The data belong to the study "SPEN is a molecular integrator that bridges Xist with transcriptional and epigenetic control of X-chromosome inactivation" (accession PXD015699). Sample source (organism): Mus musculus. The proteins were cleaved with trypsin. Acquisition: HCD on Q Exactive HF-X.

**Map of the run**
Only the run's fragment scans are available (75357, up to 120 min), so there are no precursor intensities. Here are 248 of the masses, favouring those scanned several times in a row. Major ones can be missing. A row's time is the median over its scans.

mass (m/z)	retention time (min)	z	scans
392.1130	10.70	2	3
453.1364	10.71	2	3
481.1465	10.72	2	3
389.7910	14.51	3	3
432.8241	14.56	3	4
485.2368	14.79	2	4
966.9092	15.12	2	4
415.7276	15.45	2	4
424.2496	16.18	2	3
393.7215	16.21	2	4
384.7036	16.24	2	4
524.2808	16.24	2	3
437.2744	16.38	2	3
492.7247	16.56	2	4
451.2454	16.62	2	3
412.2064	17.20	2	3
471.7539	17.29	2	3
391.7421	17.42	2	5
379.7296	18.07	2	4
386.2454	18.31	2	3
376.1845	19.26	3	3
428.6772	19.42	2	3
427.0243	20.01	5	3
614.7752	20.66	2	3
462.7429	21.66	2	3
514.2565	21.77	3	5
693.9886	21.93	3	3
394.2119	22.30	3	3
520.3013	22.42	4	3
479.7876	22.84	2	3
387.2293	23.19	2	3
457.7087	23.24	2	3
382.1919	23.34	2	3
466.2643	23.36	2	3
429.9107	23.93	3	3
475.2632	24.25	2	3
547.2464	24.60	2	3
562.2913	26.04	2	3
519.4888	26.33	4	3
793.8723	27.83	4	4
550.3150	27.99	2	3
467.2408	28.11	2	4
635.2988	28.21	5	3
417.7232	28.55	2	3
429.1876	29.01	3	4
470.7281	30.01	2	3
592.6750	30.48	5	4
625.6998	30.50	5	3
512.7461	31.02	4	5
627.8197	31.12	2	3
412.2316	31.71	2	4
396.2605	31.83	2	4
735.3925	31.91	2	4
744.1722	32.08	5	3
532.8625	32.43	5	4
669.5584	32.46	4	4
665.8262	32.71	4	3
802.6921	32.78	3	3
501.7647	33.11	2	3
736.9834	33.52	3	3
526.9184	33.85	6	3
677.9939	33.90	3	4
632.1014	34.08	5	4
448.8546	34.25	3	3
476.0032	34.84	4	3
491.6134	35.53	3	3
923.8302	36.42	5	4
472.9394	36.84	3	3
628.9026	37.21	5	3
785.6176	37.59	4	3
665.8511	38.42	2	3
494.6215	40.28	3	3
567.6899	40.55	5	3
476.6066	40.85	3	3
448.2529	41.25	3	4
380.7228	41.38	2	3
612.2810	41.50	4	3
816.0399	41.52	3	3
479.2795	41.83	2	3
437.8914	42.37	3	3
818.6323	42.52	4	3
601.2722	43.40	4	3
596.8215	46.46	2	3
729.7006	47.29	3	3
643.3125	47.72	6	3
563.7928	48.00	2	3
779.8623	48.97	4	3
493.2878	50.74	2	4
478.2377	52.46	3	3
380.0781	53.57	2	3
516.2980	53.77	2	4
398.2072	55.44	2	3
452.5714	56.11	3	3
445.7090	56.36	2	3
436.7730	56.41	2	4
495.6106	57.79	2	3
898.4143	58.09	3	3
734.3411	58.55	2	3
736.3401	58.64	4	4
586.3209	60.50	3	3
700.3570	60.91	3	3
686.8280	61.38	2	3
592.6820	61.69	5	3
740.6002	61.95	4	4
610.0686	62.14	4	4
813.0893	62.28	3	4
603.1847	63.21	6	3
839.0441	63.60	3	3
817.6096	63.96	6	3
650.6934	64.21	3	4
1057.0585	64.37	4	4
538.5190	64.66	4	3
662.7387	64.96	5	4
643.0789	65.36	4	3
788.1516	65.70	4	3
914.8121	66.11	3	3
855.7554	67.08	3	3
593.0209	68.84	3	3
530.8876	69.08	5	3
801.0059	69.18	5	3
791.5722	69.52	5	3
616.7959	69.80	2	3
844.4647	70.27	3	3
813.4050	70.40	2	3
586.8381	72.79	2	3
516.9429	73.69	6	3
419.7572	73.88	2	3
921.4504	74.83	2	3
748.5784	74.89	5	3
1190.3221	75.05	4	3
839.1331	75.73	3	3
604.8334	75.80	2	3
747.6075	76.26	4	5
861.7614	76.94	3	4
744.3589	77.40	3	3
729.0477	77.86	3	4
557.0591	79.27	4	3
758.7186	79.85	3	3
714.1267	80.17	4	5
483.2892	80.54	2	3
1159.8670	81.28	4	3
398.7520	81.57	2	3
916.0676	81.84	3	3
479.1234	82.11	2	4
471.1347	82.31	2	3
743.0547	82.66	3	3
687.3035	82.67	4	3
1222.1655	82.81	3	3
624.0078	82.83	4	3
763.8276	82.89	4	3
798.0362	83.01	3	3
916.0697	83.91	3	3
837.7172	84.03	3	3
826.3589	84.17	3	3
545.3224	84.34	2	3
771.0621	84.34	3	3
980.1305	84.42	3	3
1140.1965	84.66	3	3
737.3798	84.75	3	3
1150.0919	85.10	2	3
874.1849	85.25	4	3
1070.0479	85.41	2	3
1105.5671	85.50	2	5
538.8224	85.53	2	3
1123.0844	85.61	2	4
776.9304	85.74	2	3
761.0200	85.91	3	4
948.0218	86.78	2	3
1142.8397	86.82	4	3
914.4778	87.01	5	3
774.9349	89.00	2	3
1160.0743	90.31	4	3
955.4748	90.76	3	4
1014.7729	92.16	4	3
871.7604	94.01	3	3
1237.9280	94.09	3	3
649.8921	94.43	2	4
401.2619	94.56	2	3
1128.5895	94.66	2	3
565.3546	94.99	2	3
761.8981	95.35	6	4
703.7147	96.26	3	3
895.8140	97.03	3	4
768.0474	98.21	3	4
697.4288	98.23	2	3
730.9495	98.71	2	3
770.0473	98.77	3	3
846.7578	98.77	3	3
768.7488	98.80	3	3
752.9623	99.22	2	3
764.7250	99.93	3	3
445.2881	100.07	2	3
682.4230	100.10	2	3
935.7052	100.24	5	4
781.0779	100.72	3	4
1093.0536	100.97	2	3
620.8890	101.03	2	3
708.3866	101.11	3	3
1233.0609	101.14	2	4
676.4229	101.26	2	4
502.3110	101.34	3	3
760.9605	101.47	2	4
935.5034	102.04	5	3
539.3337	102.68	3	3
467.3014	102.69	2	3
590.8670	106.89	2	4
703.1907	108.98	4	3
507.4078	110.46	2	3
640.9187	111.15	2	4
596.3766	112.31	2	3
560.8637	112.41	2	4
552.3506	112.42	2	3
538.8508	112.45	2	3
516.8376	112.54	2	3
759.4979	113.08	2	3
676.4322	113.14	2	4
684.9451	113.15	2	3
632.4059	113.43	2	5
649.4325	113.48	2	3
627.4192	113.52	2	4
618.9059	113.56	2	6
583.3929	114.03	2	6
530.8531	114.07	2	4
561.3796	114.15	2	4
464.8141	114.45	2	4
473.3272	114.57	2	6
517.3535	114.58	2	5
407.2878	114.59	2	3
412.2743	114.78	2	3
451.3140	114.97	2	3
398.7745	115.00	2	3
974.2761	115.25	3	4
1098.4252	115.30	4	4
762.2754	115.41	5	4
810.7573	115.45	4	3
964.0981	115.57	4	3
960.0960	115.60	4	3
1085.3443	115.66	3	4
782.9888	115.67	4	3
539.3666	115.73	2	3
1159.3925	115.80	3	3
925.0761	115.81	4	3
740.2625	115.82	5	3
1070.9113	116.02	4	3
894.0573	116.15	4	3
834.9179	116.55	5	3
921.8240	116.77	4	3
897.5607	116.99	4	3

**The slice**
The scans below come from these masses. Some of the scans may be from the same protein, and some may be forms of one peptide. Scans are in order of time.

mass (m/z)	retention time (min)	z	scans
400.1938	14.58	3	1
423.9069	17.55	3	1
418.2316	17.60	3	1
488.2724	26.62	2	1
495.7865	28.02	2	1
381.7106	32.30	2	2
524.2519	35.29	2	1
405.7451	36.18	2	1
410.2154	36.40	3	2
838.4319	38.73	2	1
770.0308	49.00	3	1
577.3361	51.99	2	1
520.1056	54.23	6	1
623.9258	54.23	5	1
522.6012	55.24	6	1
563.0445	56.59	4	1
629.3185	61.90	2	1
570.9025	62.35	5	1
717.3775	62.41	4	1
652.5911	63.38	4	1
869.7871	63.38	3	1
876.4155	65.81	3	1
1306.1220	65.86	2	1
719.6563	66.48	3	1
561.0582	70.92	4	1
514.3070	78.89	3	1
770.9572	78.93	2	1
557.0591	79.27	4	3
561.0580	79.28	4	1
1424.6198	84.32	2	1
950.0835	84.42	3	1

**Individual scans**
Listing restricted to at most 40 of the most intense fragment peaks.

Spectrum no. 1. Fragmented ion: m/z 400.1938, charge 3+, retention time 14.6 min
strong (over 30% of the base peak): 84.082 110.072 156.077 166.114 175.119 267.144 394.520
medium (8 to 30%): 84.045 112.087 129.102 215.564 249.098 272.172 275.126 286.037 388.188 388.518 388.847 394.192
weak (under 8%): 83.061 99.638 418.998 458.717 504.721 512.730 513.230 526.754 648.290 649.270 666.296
Peak assignments:
  110.072 immonium H
  394.520 prec-NH3³⁺
  166.114 y2²⁺
  267.144 y4²⁺
  175.119 y1
  394.192 prec-H2O³⁺
  112.087 immonium R-NH3
  249.098 b2-NH3
  84.045 immonium E-H2O
  458.717 y7-NH3²⁺
  666.296 b5
  649.270 b5-NH3
  648.290 b5-H2O
  526.754 y8-H2O²⁺
  512.730 b8²⁺
Best candidate: QHERDSDRR 55%

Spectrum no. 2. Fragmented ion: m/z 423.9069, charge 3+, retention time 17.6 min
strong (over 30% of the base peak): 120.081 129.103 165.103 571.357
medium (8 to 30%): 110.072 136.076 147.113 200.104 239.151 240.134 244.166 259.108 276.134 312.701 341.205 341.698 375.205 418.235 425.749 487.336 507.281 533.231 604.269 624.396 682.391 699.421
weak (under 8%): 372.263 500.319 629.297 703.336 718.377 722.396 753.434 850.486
Peak assignments:
  129.103 y1-H2O
  418.235 prec-NH3³⁺
  110.072 immonium H
  487.336 y4
  425.749 y7²⁺
  240.134 b2-NH3
  312.701 y5²⁺
  136.076 immonium Y
  507.281 y8²⁺
  624.396 y5
  239.151 b2-H2O
  147.113 y1
  629.297 b5-NH3
  850.486 y7
  753.434 y6
Best candidate: QKYPEHAIRK 99%

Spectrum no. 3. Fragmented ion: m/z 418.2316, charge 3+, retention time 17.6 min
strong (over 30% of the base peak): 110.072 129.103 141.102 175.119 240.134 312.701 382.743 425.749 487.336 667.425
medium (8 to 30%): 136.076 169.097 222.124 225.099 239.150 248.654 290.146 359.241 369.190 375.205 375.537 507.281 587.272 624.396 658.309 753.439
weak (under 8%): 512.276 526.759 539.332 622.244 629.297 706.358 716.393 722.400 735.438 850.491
Compared with scan 2, the neutral mass is about 17.03 Da lighter. Shared peaks include that scan's y4, y5, y5²⁺, y6, y7, y7²⁺ and y8²⁺.
Peak assignments:
  129.103 y1-H2O
  110.072 immonium H
  487.336 y4
  425.749 y7²⁺
  312.701 y5²⁺
  240.134 b2
  136.076 immonium Y
  507.281 y8²⁺
  624.396 y5
  375.205 a3
  222.124 b2-H2O
  753.439 y6
  629.297 b5
  850.491 y7
Best candidate: [Gln->pyro-Glu]-QKYPEHAIRK 99%

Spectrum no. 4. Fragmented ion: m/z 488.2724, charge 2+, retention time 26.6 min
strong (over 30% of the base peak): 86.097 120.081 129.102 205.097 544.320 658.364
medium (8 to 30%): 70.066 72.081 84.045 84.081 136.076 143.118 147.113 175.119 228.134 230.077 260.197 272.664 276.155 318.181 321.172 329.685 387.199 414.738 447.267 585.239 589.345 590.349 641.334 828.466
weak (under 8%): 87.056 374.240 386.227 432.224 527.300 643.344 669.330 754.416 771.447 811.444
Peak assignments:
  544.320 y5
  86.097 immonium L/I
  120.081 immonium F
  205.097 b2
  658.364 y6
  70.066 immonium P
  175.119 y1
  414.738 y8²⁺
  272.664 y5²⁺
  84.081 immonium K-NH3
  329.685 y6²⁺
  228.134 internal LN
  318.181 b3
  641.334 y6-NH3
  447.267 y4
  828.466 y8
  321.172 y6-NH3²⁺
  87.056 immonium N
  432.224 b4
  386.227 y7²⁺
  771.447 y7
  811.444 y8-NH3
  754.416 y7-NH3
Best candidate: FGLNPSKGR 99%

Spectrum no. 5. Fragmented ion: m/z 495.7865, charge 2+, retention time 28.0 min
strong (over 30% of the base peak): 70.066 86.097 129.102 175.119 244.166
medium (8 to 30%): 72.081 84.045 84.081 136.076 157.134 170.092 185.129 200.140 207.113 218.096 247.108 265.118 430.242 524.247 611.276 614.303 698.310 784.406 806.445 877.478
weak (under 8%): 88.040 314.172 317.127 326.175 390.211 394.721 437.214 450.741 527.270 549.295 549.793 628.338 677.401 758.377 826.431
Peak assignments:
  86.097 immonium L/I
  129.102 y1-H2O
  157.134 a2
  185.129 b2
  84.081 immonium K-NH3
  84.045 immonium E-H2O
  430.242 y8-H2O²⁺
  806.445 y7
  877.478 y8
  677.401 y6
  394.721 y7-H2O²⁺
  314.172 b3
Best candidate: IAEALSKMK 90%
Likely interfering peptide: NMAASNIGISHSQR (3+), giving y1 175.119, b3 317.127, y3 390.211, y4 527.270, y5 614.303, y7 784.406

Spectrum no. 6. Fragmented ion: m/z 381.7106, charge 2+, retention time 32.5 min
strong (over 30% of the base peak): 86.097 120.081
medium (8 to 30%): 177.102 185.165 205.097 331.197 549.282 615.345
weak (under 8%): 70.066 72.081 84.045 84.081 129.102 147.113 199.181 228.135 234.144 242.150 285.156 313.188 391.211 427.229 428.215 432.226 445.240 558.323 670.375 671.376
Against scan 4, the neutral mass is about 213.12 Da lighter. The peaks in common include that scan's b2 and b4. Moved by the same mass: scan 4's y4 to 234.144 (y2 here), y5 to 331.197 (y3 here), y6 to 445.240 (y4 here), y7 to 558.323 (y5 here), y8 to 615.345 (y6 here).
Peak assignments:
  120.081 immonium F
  86.097 immonium L/I
  331.197 y3
  615.345 y6
  205.097 b2
  177.102 a2
  445.240 y4
  147.113 y1
  558.323 y5
  129.102 y1-H2O
  234.144 y2
  313.188 y3-H2O
  84.081 immonium K-NH3
  428.215 y4-NH3
  285.156 internal GLN
  70.066 immonium P
  228.135 internal LN
  432.226 b4
  427.229 y4-H2O
Best candidate: FGLNPSK 99%

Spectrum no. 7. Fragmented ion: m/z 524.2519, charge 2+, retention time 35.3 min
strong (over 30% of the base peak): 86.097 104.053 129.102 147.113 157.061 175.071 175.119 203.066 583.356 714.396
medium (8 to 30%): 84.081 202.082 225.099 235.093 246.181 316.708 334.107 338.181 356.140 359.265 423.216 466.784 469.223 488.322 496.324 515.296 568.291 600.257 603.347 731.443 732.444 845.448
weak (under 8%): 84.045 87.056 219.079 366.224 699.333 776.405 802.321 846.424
Peak assignments:
  104.053 immonium M
  129.102 y1-H2O
  86.097 immonium L/I
  203.066 b2
  714.396 y6
  147.113 y1
  175.071 a2
  583.356 y5
  84.081 immonium K-NH3
  338.181 internal SHL
  334.107 b3
  246.181 y2
  359.265 y3
  469.223 internal MSHL
  496.324 y4
  356.140 internal MSH
  225.099 internal SH
  219.079 internal MS
  802.321 b7
Best candidate: SDMMSHLVK 99%

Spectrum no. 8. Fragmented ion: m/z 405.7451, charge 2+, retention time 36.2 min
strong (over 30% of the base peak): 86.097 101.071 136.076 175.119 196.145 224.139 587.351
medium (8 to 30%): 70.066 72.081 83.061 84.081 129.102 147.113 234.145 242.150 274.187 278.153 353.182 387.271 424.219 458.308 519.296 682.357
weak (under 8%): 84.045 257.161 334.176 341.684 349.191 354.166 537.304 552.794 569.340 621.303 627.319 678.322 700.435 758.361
Peak assignments: none made
Best candidate: unknown

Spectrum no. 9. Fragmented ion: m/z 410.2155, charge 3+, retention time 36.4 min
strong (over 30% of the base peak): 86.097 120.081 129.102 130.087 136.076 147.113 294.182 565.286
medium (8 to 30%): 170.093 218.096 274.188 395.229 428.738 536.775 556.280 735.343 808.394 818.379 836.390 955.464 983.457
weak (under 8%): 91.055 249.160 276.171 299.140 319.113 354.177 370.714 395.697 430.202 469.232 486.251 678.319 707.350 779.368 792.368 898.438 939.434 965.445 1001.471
Peak assignments:
  565.286 y10²⁺
  129.102 a2
  120.081 immonium F
  147.113 y1
  130.087 y1-NH3
  294.182 y2
  556.280 y10-H2O²⁺
  536.775 y9²⁺
  428.738 y7²⁺
  395.229 y3
  276.171 y2-H2O
  486.251 y8²⁺
  430.202 internal GTDR
Best candidate: VGTDRTGFTFK 99%

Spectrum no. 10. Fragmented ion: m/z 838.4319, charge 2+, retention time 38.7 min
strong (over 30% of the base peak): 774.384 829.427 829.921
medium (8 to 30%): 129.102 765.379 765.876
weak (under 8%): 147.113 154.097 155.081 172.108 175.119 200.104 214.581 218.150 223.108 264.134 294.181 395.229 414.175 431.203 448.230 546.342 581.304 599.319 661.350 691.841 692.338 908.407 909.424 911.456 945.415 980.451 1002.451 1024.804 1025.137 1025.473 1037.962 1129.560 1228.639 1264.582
Compared with scan 9, this peptide measures about 447.22 Da heavier. The peaks in common include scan 9's y1, y2 and y3.
Peak assignments:
  829.921 prec-NH3²⁺
  829.427 prec-H2O²⁺
  765.876 b13²⁺+i
  129.102 y1-H2O
  765.379 b13²⁺
  147.113 y1
  448.230 b3
  294.181 y2
  1228.639 y11
  1129.560 y10
  692.338 b12²⁺+i
  395.229 y3
  264.134 a2
  599.319 y5
  581.304 y5-H2O
  691.841 b12²⁺
  431.203 b3-NH3
Best candidate: QYRVGTDRTGFTFK 90%

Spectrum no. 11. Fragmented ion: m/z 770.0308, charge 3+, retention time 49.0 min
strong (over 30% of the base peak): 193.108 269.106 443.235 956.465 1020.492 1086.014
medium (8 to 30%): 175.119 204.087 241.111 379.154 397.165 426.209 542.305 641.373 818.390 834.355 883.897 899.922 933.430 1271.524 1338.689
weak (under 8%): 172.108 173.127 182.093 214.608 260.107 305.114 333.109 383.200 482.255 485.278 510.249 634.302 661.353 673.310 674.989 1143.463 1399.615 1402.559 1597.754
Peak assignments:
  1020.492 y17²⁺
  269.106 b2
  1086.014 y18²⁺
  956.465 y16²⁺
  899.922 y15²⁺
  379.154 b3-H2O
  175.119 y1
  241.111 a2
  397.165 b3
  818.390 y14²⁺
  510.249 b4
  260.107 internal MQ
  673.310 b5
  482.255 a4
Best candidate: HMQLYCD[Dehydrated]RYLCDKVVP[Oxidation]GNR 40%

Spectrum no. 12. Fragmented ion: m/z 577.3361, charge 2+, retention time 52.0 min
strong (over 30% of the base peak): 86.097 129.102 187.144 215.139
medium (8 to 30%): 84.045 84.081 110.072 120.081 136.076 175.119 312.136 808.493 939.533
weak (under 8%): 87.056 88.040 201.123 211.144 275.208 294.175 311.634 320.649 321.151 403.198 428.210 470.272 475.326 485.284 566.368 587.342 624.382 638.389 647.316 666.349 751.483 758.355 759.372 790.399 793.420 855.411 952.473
Peak assignments:
  187.144 a2
  86.097 immonium L/I
  129.102 y1-H2O
  215.139 b2
  136.076 immonium Y
  939.533 y8
  84.081 immonium K-NH3
  808.493 y7
  470.272 y8²⁺
  638.389 y5
  275.208 y2
  201.123 internal SI
  403.198 b4
  475.326 y4
Best candidate: TIMGIYSIKK 99%

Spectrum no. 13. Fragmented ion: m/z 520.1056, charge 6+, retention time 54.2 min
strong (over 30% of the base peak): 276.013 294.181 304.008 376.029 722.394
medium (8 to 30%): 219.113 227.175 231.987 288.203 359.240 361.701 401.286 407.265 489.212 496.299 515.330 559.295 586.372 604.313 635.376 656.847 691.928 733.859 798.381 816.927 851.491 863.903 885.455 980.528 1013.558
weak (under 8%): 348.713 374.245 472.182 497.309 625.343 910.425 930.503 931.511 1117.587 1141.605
Peak assignments:
  722.394 y6
  496.299 y4
  219.113 b2
  288.203 y2
  604.313 b6
  361.701 y6²⁺
  885.455 y7
  733.859 b14-NH3²⁺
  1013.558 y8
  359.240 y3
  816.927 y13²⁺
  625.343 y5
  1141.605 y9
Best candidate: FAIGSQVSEHSIVQDFTKQKYPEHAIR 90%

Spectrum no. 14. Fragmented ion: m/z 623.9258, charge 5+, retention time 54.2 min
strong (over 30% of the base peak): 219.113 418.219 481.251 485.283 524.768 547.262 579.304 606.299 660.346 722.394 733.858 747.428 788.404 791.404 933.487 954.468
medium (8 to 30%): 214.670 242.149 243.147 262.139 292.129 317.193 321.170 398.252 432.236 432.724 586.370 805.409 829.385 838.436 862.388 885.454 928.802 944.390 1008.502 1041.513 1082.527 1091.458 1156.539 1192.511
Same neutral mass as scan 13, at another charge and at about the same time. Shared peaks include scan 13's b2, y6 and y7.
Peak assignments:
  722.394 y6
  733.858 b14-NH3²⁺
  219.113 b2
  928.802 y24³⁺
  885.454 y7
Best candidate: FAIGSQVSEHSIVQDFTKQKYPEHAIR 60%

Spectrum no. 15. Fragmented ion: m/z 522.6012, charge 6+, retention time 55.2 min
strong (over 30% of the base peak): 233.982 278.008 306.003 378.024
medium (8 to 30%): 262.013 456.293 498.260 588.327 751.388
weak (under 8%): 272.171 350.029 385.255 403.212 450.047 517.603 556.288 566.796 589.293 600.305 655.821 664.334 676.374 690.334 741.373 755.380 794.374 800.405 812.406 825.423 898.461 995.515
Peak assignments:
  456.293 y4
  272.171 y2
  403.212 y7²⁺
  385.255 y3
  676.374 y6
Best candidate: ISIQCRSCHNTLTNIAM[Oxidation]RPGLEGYALPR 60%

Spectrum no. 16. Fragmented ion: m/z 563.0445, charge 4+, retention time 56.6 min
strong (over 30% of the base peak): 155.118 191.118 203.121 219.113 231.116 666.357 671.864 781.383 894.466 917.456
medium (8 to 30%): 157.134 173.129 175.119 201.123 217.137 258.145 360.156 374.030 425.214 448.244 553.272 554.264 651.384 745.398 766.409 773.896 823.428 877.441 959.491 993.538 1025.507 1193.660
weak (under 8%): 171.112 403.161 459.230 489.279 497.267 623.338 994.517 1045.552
Peak assignments:
  894.466 y7
  191.118 a2
  219.113 b2
  959.491 y17²⁺
  823.428 y14²⁺
  773.896 y13²⁺
  766.409 y6
  993.538 y8
  877.441 y7-NH3
  651.384 y5
  258.145 y2-NH3
  1193.660 y10
  497.267 y8²⁺
Best candidate: FAIGSQVSEHSIVQDFTKQK 90%

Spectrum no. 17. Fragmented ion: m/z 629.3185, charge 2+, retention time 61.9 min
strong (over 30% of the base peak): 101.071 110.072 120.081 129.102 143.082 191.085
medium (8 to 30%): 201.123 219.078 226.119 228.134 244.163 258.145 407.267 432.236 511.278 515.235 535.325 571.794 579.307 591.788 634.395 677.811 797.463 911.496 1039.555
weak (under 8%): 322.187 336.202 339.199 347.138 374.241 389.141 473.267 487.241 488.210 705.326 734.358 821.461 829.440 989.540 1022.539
Peak assignments:
  129.102 y1-H2O
  120.081 immonium F
  191.085 a2
  101.071 immonium Q
  219.078 b2
  407.267 y3
  634.395 y5
  535.325 y4
  911.496 y7
  797.463 y6
  1039.555 y8
  1022.539 y8-NH3
  347.138 b3
Best candidate: SMQNYVQFLK 99%

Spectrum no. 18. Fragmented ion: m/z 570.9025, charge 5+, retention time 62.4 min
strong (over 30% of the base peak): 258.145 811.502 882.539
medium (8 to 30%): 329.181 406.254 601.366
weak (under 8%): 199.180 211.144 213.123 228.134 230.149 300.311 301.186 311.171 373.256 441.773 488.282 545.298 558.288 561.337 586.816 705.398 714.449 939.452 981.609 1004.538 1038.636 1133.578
Peak assignments:
  406.254 y3
  586.816 b11-H2O²⁺
  705.398 y6
  1004.538 y9
  1133.578 y10
  545.298 b10²⁺
  558.288 y10-H2O²⁺
Best candidate: HVMTLHVSALTQTQAVEGEIDLAKMK 60%
Likely interfering peptide: TGVAPIIDVVR (2+), giving b3 258.145, b4 329.181, y3 373.256, y4 488.282, y5 601.366, y6 714.449, y7 811.502, y8 882.539, y9 981.609, y10 1038.636

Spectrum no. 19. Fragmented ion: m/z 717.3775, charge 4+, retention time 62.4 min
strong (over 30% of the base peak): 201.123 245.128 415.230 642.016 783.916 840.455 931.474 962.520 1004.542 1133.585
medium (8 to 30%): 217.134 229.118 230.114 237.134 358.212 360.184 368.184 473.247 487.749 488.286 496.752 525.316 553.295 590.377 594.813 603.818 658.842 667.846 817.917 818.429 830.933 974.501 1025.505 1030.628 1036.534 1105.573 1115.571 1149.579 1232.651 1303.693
Peak assignments:
  1133.585 y10
  1004.542 y9
  830.933 y15²⁺
  553.295 b10²⁺
  667.846 b12²⁺
  594.813 b11-H2O²⁺
  817.917 b15²⁺
  1232.651 y11
  487.749 b9-H2O²⁺
  603.818 b11²⁺
  1303.693 y12
  496.752 b9²⁺
  658.842 b12-H2O²⁺
  237.134 b2
  368.184 b6²⁺
  1115.571 y10-H2O
  1105.573 b10
Best candidate: HVM[Oxidation]TLHVSALTQTQAVEGEIDLAKMK 90%

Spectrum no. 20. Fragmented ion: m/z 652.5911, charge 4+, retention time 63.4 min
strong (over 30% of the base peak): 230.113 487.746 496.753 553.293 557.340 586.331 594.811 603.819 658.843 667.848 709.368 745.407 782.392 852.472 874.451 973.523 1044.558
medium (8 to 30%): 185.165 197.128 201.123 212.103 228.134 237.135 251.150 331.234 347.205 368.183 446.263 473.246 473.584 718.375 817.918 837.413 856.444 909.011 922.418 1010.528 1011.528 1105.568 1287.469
Compared with scan 19, this peptide measures about 259.15 Da lighter. The peaks in common include that scan's b2, b6²⁺, b9²⁺, b10²⁺, b11²⁺, b12²⁺ and b15²⁺. Moved by the same mass: scan 19's y9 to 745.407 (y7 here), y10 to 874.451 (y8 here), y11 to 973.523 (y9 here), y12 to 1044.558 (y10 here).
Peak assignments:
  874.451 y8
  745.407 y7
  496.753 b9²⁺
  594.811 b11-H2O²⁺
  553.293 b10²⁺
  973.523 y9
  1044.558 y10
  709.368 b13-H2O²⁺
  667.848 b12²⁺
  230.113 internal TQ
  782.392 b14²⁺
  487.746 b9-H2O²⁺
  603.819 b11²⁺
  658.843 b12-H2O²⁺
  212.103 internal TQ-H2O
  237.135 b2
  718.375 b13²⁺
  368.183 b6²⁺
  446.263 y4
  251.150 internal LH
  856.444 y8-H2O
  201.123 y2-NH3
  331.234 y3
  817.918 b15²⁺
Best candidate: HVM[Oxidation]TLHVSALTQTQAVEGEIDLAK 99%

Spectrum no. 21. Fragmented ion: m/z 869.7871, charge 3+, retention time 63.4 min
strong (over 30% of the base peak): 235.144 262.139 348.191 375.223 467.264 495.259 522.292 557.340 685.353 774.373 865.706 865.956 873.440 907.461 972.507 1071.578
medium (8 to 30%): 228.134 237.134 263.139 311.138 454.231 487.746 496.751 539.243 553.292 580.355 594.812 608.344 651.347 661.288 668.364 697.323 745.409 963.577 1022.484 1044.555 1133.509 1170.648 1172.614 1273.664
Same neutral mass as scan 20, in a different charge state and at about the same time. The peaks in common include that scan's b2, b9²⁺, b10²⁺, y7 and y10.
Peak assignments:
  1044.555 y10
  496.751 b9²⁺
  487.746 b9-H2O²⁺
  594.812 b11-H2O²⁺
  1273.664 y12
  745.409 y7
  237.134 b2
  553.292 b10²⁺
  1172.614 y11
Best candidate: HVM[Oxidation]TLHVSALTQTQAVEGEIDLAK 90%

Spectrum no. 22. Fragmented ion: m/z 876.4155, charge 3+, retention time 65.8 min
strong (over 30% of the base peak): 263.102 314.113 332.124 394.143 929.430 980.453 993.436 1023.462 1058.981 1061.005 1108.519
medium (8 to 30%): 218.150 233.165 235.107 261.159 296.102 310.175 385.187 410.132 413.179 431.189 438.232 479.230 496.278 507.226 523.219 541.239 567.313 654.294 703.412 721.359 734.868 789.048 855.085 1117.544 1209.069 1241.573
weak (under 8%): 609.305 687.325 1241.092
Peak assignments:
  263.102 b2
  394.143 b3
  1061.005 y17²⁺
  855.085 prec-CH4SO³⁺
  218.150 y2
  507.226 b4
  235.107 a2
  1117.544 y18²⁺
  654.294 b5
  479.230 a4
  789.048 y19³⁺
  609.305 y5
Best candidate: FDMIFIVKDEHNEERDMM[Oxidation]LAK 45%; else FDMIFIVKDEHNEERDM[Oxidation]MLAK 40%
Same sequence; the site is what is uncertain.

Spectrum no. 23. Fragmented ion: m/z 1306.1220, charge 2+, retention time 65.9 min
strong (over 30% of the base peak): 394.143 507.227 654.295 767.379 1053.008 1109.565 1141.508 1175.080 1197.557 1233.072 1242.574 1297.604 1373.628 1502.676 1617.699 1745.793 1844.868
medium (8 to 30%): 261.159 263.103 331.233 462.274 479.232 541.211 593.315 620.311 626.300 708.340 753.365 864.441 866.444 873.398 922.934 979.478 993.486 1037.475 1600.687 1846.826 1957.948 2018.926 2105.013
Peak assignments:
  1297.604 prec-NH3²⁺
  1745.793 y14
  1617.699 y13
  394.143 b3
  654.295 b5
  1844.868 y15
  1502.676 y12
  1233.072 b20²⁺
  507.227 b4
  1109.565 b9
  1197.557 b19²⁺
  1175.080 y19²⁺
  1373.628 y11
  1053.008 y17²⁺
  767.379 b6
  593.315 y5
  1957.948 y16
  2105.013 y17
  922.934 y15²⁺
  479.232 a4
  993.486 y8
  263.103 b2
  864.441 y7
  626.300 a5
  979.478 y16²⁺
  866.444 b7
  2018.926 b16
  1600.687 y13-NH3
  331.233 y3
  873.398 y14²⁺
  462.274 y4
  261.159 internal IF
  708.340 y6
Best candidate: FDMIFIVKDEHNEERDMMLAK 99%

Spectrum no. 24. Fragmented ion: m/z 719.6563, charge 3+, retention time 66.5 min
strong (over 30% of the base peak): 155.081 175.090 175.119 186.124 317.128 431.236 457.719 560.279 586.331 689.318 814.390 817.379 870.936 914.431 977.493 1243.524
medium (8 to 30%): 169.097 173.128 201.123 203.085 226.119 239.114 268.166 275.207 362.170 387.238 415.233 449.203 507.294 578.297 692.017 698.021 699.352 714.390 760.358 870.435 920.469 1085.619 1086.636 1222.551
Peak assignments:
  457.719 y9²⁺
  914.431 y9
  817.379 y8
  689.318 y6
  155.081 b2
  560.279 y5
  431.236 y4
  175.119 y1
  1243.524 b12
  760.358 y7
  268.166 b3
  449.203 y9-NH3²⁺
  415.233 b4
  226.119 internal PGA
  578.297 b5
  387.238 a4
Best candidate: PGIFYSDSFGGDPGAEEGQAR 99%

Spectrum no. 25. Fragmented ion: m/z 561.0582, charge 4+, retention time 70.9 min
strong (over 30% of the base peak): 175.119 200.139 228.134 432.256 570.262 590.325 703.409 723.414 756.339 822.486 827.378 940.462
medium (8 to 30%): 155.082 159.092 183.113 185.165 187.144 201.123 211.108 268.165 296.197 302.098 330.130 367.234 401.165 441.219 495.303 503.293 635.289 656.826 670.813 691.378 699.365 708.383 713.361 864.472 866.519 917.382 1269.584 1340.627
Peak assignments:
  590.325 y6
  175.119 y1
  432.256 y4
  703.409 y7
  713.361 b13²⁺
  503.293 y5
  917.382 b8
  268.165 internal IPG
  656.826 b12²⁺
Best candidate: SDMM[Oxidation]SHLVKIPGIIISASAVR 55%; else SDM[Oxidation]MSHLVKIPGIIISASAVR 35%
Same sequence; the site is what is uncertain.
Likely interfering peptide: INLADDVLAWEHER (3+), giving b2 228.134, y3 441.219, y4 570.262, y5 756.339, y6 827.378, y7 940.462, y10 1269.584, y11 1340.627

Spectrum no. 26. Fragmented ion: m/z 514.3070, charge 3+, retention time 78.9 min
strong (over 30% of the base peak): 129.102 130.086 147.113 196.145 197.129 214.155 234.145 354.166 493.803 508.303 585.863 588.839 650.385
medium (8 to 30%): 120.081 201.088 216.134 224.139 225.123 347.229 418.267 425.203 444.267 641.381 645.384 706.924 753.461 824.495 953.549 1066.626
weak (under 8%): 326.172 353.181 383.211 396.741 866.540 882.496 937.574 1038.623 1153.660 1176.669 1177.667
Peak assignments:
  234.145 y2
  508.303 prec-H2O³⁺
  129.102 y1-H2O
  585.863 y11²⁺
  650.385 y12²⁺
  147.113 y1
  493.803 y9²⁺
  588.839 b11-H2O²⁺
  214.155 a2
  130.086 y1-NH3
  354.166 b3-NH3
  225.123 b2-NH3
  216.134 y2-H2O
  224.139 b2-H2O
  641.381 y12-H2O²⁺
  418.267 y4
  201.088 internal EA
  425.203 b4-NH3
  347.229 y3
  444.267 y8²⁺
  645.384 b12-H2O²⁺
  706.924 y13²⁺
  1177.667 b11-NH3
  1176.669 b11-H2O
  353.181 b3-H2O
  396.741 b7-H2O²⁺
Best candidate: QLEAIVRIAEALSK 99%

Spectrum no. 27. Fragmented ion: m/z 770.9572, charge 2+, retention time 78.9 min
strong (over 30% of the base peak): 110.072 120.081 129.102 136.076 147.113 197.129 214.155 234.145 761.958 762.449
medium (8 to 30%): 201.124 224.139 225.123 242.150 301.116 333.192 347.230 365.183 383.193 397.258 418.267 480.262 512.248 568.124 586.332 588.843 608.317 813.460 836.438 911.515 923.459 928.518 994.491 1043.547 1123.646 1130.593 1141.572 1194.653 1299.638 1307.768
The same neutral mass as scan 26, at another charge and at about the same time. Shared peaks include scan 26's y1, y2, y3 and y4.
Peak assignments:
  129.102 y1-H2O
  214.155 a2
  762.449 prec-NH3²⁺
  234.145 y2
  147.113 y1
  761.958 prec-H2O²⁺
  242.150 b2
  418.267 y4
  224.139 b2-H2O
  225.123 b2-NH3
  1307.768 b12
  347.230 y3
  588.843 b11-H2O²⁺
  1123.646 b10
Best candidate: QLEAIVRIAEALSK 90%

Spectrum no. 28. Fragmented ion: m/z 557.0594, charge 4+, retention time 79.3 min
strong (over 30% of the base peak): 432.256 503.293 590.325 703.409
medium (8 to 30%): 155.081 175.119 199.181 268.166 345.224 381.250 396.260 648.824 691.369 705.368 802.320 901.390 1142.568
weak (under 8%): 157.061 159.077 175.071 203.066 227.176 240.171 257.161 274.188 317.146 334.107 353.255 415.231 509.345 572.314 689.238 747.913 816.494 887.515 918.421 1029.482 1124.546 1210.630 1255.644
Relative to scan 7, this peptide measures about 1177.72 Da heavier. The peaks in common include that scan's b2, b3 and b7.
Peak assignments:
  590.325 y6
  703.409 y7
  432.256 y4
  503.293 y5
  901.390 b8
  268.166 internal IPG
  705.368 b13²⁺
  155.081 internal PG
  175.119 y1
  648.824 b12²⁺
  802.320 b7
  396.260 internal KIPG
  381.250 internal IPGI
  199.181 internal II-CO
  345.224 y3
  1142.568 b10
  203.066 b2
  572.314 y6-H2O
  334.107 b3
  175.071 a2
  257.161 y2-NH3
  689.238 b6
  159.077 internal SA
  227.176 internal II
  274.188 y2
  1029.482 b9
  816.494 y8
  317.146 internal SASA
  415.231 y4-NH3
Best candidate: SDMMSHLVKIPGIIISASAVR 99%

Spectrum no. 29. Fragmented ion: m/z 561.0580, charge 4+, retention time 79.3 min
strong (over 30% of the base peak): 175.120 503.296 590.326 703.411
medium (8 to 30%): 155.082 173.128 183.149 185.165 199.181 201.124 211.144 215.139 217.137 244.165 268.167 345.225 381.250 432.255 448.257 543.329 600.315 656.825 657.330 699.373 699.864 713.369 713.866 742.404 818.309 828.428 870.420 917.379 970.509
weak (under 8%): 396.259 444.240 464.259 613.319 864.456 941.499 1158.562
Compared with scan 28, the neutral mass is about 15.99 Da heavier. The peaks in common include that scan's y1, y3, y4, y5, y6 and y7. Moved by the same mass, divided by the ion's charge: scan 28's b7 to 818.309, b8 to 917.379, b10 to 1158.562, b12²⁺ to 656.825, b13²⁺ to 713.369.
Peak assignments:
  590.326 y6
  703.411 y7
  503.296 y5
  175.120 y1
  432.255 y4
  201.124 internal IS
  268.167 internal IPG
  713.866 b13²⁺+i
  713.369 b13²⁺
  917.379 b8
  155.082 internal PG
  173.128 internal IS-CO
  657.330 b12²⁺+i
  211.144 internal IP
  183.149 internal IP-CO
  381.250 internal IPGI
  818.309 b7
  656.825 b12²⁺
  345.225 y3
  396.259 internal KIPG
  1158.562 b10
Best candidate: SDMM[Oxidation]SHLVKIPGIIISASAVR 55%; else SDM[Oxidation]MSHLVKIPGIIISASAVR 45%
Same sequence; the site is what is uncertain.

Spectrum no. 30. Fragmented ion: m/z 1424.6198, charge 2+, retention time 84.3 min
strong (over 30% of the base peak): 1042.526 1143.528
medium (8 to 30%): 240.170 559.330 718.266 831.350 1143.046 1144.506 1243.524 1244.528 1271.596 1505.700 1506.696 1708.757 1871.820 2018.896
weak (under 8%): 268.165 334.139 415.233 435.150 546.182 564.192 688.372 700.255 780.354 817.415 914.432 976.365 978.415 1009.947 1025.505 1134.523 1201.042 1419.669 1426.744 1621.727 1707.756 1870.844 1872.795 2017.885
Peak assignments:
  1042.526 y10
  718.266 b7
  831.350 b8
  1506.696 y15+i
  1708.757 y17+i
  1505.700 y15
  1271.596 y13
  559.330 y5
  1707.756 y17
  546.182 b5-H2O
  564.192 b5
  268.165 internal PGI
  2017.885 y19
  978.415 b9
  435.150 internal GFDD
  688.372 y6
  334.139 b3
  415.233 internal PGIF
  1025.505 y10-NH3
  817.415 y7
  700.255 b7-H2O
Best candidate: [Acetyl]-SGFDDPGIFYSDSFGGDPGAEEGQARK 90%

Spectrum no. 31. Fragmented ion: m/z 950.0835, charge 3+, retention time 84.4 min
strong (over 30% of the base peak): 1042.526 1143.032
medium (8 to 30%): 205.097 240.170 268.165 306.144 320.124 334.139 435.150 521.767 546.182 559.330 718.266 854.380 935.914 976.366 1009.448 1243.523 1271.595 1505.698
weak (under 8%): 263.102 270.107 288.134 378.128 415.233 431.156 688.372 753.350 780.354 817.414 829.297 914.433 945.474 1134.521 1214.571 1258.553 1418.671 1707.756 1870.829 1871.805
The same neutral mass as scan 30, in a different charge state and at about the same time. Recurring here: scan 30's b7, y5, y6, y7, y10, y13, y15 and y17.
Peak assignments:
  1042.526 y10
  1143.032 y22²⁺
  521.767 y10²⁺
  1009.448 y19²⁺
  320.124 internal GFD
  1271.595 y13
  435.150 internal GFDD
  306.144 a3
  546.182 b5-H2O
  205.097 internal GF
  935.914 y18²⁺
  334.139 b3
  718.266 b7
  268.165 internal PGI
  559.330 y5
  854.380 y17²⁺
  1505.698 y15
  688.372 y6
  1707.756 y17
  431.156 b4-H2O
  378.128 internal FDD
  817.414 y7
  1418.671 y14
  753.350 y15²⁺
  415.233 internal PGIF
  270.107 internal DPG
  1214.571 y12
  263.102 internal FD
  1870.829 y18
  945.474 y9
  1134.521 y22-NH3²⁺
Best candidate: [Acetyl]-SGFDDPGIFYSDSFGGDPGAEEGQARK 99%

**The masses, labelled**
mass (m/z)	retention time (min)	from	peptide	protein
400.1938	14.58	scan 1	QHERDSDRR (uncertain)	Mcm5, if the peptide is right
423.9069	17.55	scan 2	QKYPEHAIRK	Mcm5
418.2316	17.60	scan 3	[Gln->pyro-Glu]-QKYPEHAIRK	Mcm5
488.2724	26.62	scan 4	FGLNPSKGR	Mcm5
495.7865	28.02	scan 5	IAEALSKMK	Mcm5
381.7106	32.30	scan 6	FGLNPSK	Mcm5
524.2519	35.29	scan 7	SDMMSHLVK	Mcm5
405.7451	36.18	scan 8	unknown	-
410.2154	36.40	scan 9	VGTDRTGFTFK	Mcm5
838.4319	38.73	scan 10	QYRVGTDRTGFTFK	Mcm5
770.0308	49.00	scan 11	HMQLYCD[Dehydrated]RYLCDKVVP[Oxidation]GNR (only a guess)	Mcm5, if the peptide is right
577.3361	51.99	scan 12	TIMGIYSIKK	Mcm5
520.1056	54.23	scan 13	FAIGSQVSEHSIVQDFTKQKYPEHAIR	Mcm5
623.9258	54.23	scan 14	FAIGSQVSEHSIVQDFTKQKYPEHAIR (uncertain)	Mcm5, if the peptide is right
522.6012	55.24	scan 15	ISIQCRSCHNTLTNIAM[Oxidation]RPGLEGYALPR (uncertain)	Mcm5, if the peptide is right
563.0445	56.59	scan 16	FAIGSQVSEHSIVQDFTKQK	Mcm5
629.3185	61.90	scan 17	SMQNYVQFLK	Odf2
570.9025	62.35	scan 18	HVMTLHVSALTQTQAVEGEIDLAKMK (uncertain)	Mcm5, if the peptide is right
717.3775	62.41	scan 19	HVM[Oxidation]TLHVSALTQTQAVEGEIDLAKMK	Mcm5
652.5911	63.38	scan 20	HVM[Oxidation]TLHVSALTQTQAVEGEIDLAK	Mcm5
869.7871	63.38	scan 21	HVM[Oxidation]TLHVSALTQTQAVEGEIDLAK	Mcm5
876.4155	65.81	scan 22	FDMIFIVKDEHNEERDMM[Oxidation]LAK (site uncertain)	Mcm5
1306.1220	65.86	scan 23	FDMIFIVKDEHNEERDMMLAK	Mcm5
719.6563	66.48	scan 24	PGIFYSDSFGGDPGAEEGQAR	Mcm5
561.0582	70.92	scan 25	SDMM[Oxidation]SHLVKIPGIIISASAVR (site uncertain)	Mcm5
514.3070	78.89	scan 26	QLEAIVRIAEALSK	Mcm5
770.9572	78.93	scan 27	QLEAIVRIAEALSK	Mcm5
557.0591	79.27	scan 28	SDMMSHLVKIPGIIISASAVR	Mcm5
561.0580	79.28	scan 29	SDMM[Oxidation]SHLVKIPGIIISASAVR (site uncertain)	Mcm5
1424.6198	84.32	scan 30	[Acetyl]-SGFDDPGIFYSDSFGGDPGAEEGQARK	Mcm5
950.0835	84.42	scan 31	[Acetyl]-SGFDDPGIFYSDSFGGDPGAEEGQARK	Mcm5

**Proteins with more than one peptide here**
- Scans 2, 3, 4, 5, 6, 7, 9, 10, 12, 13, 16, 19, 20, 21, 22, 23, 24, 25, 26, 27, 28, 29, 30 and 31: 17 peptides of DNA replication licensing factor MCM5 (Mcm5, P49718). These scans cover residues 2-28, 41-54, 142-162, 264-282, 514-560, 612-627 and 683-710 of its 734 residues. Scans 1, 11, 14, 15 and 18 may belong here too.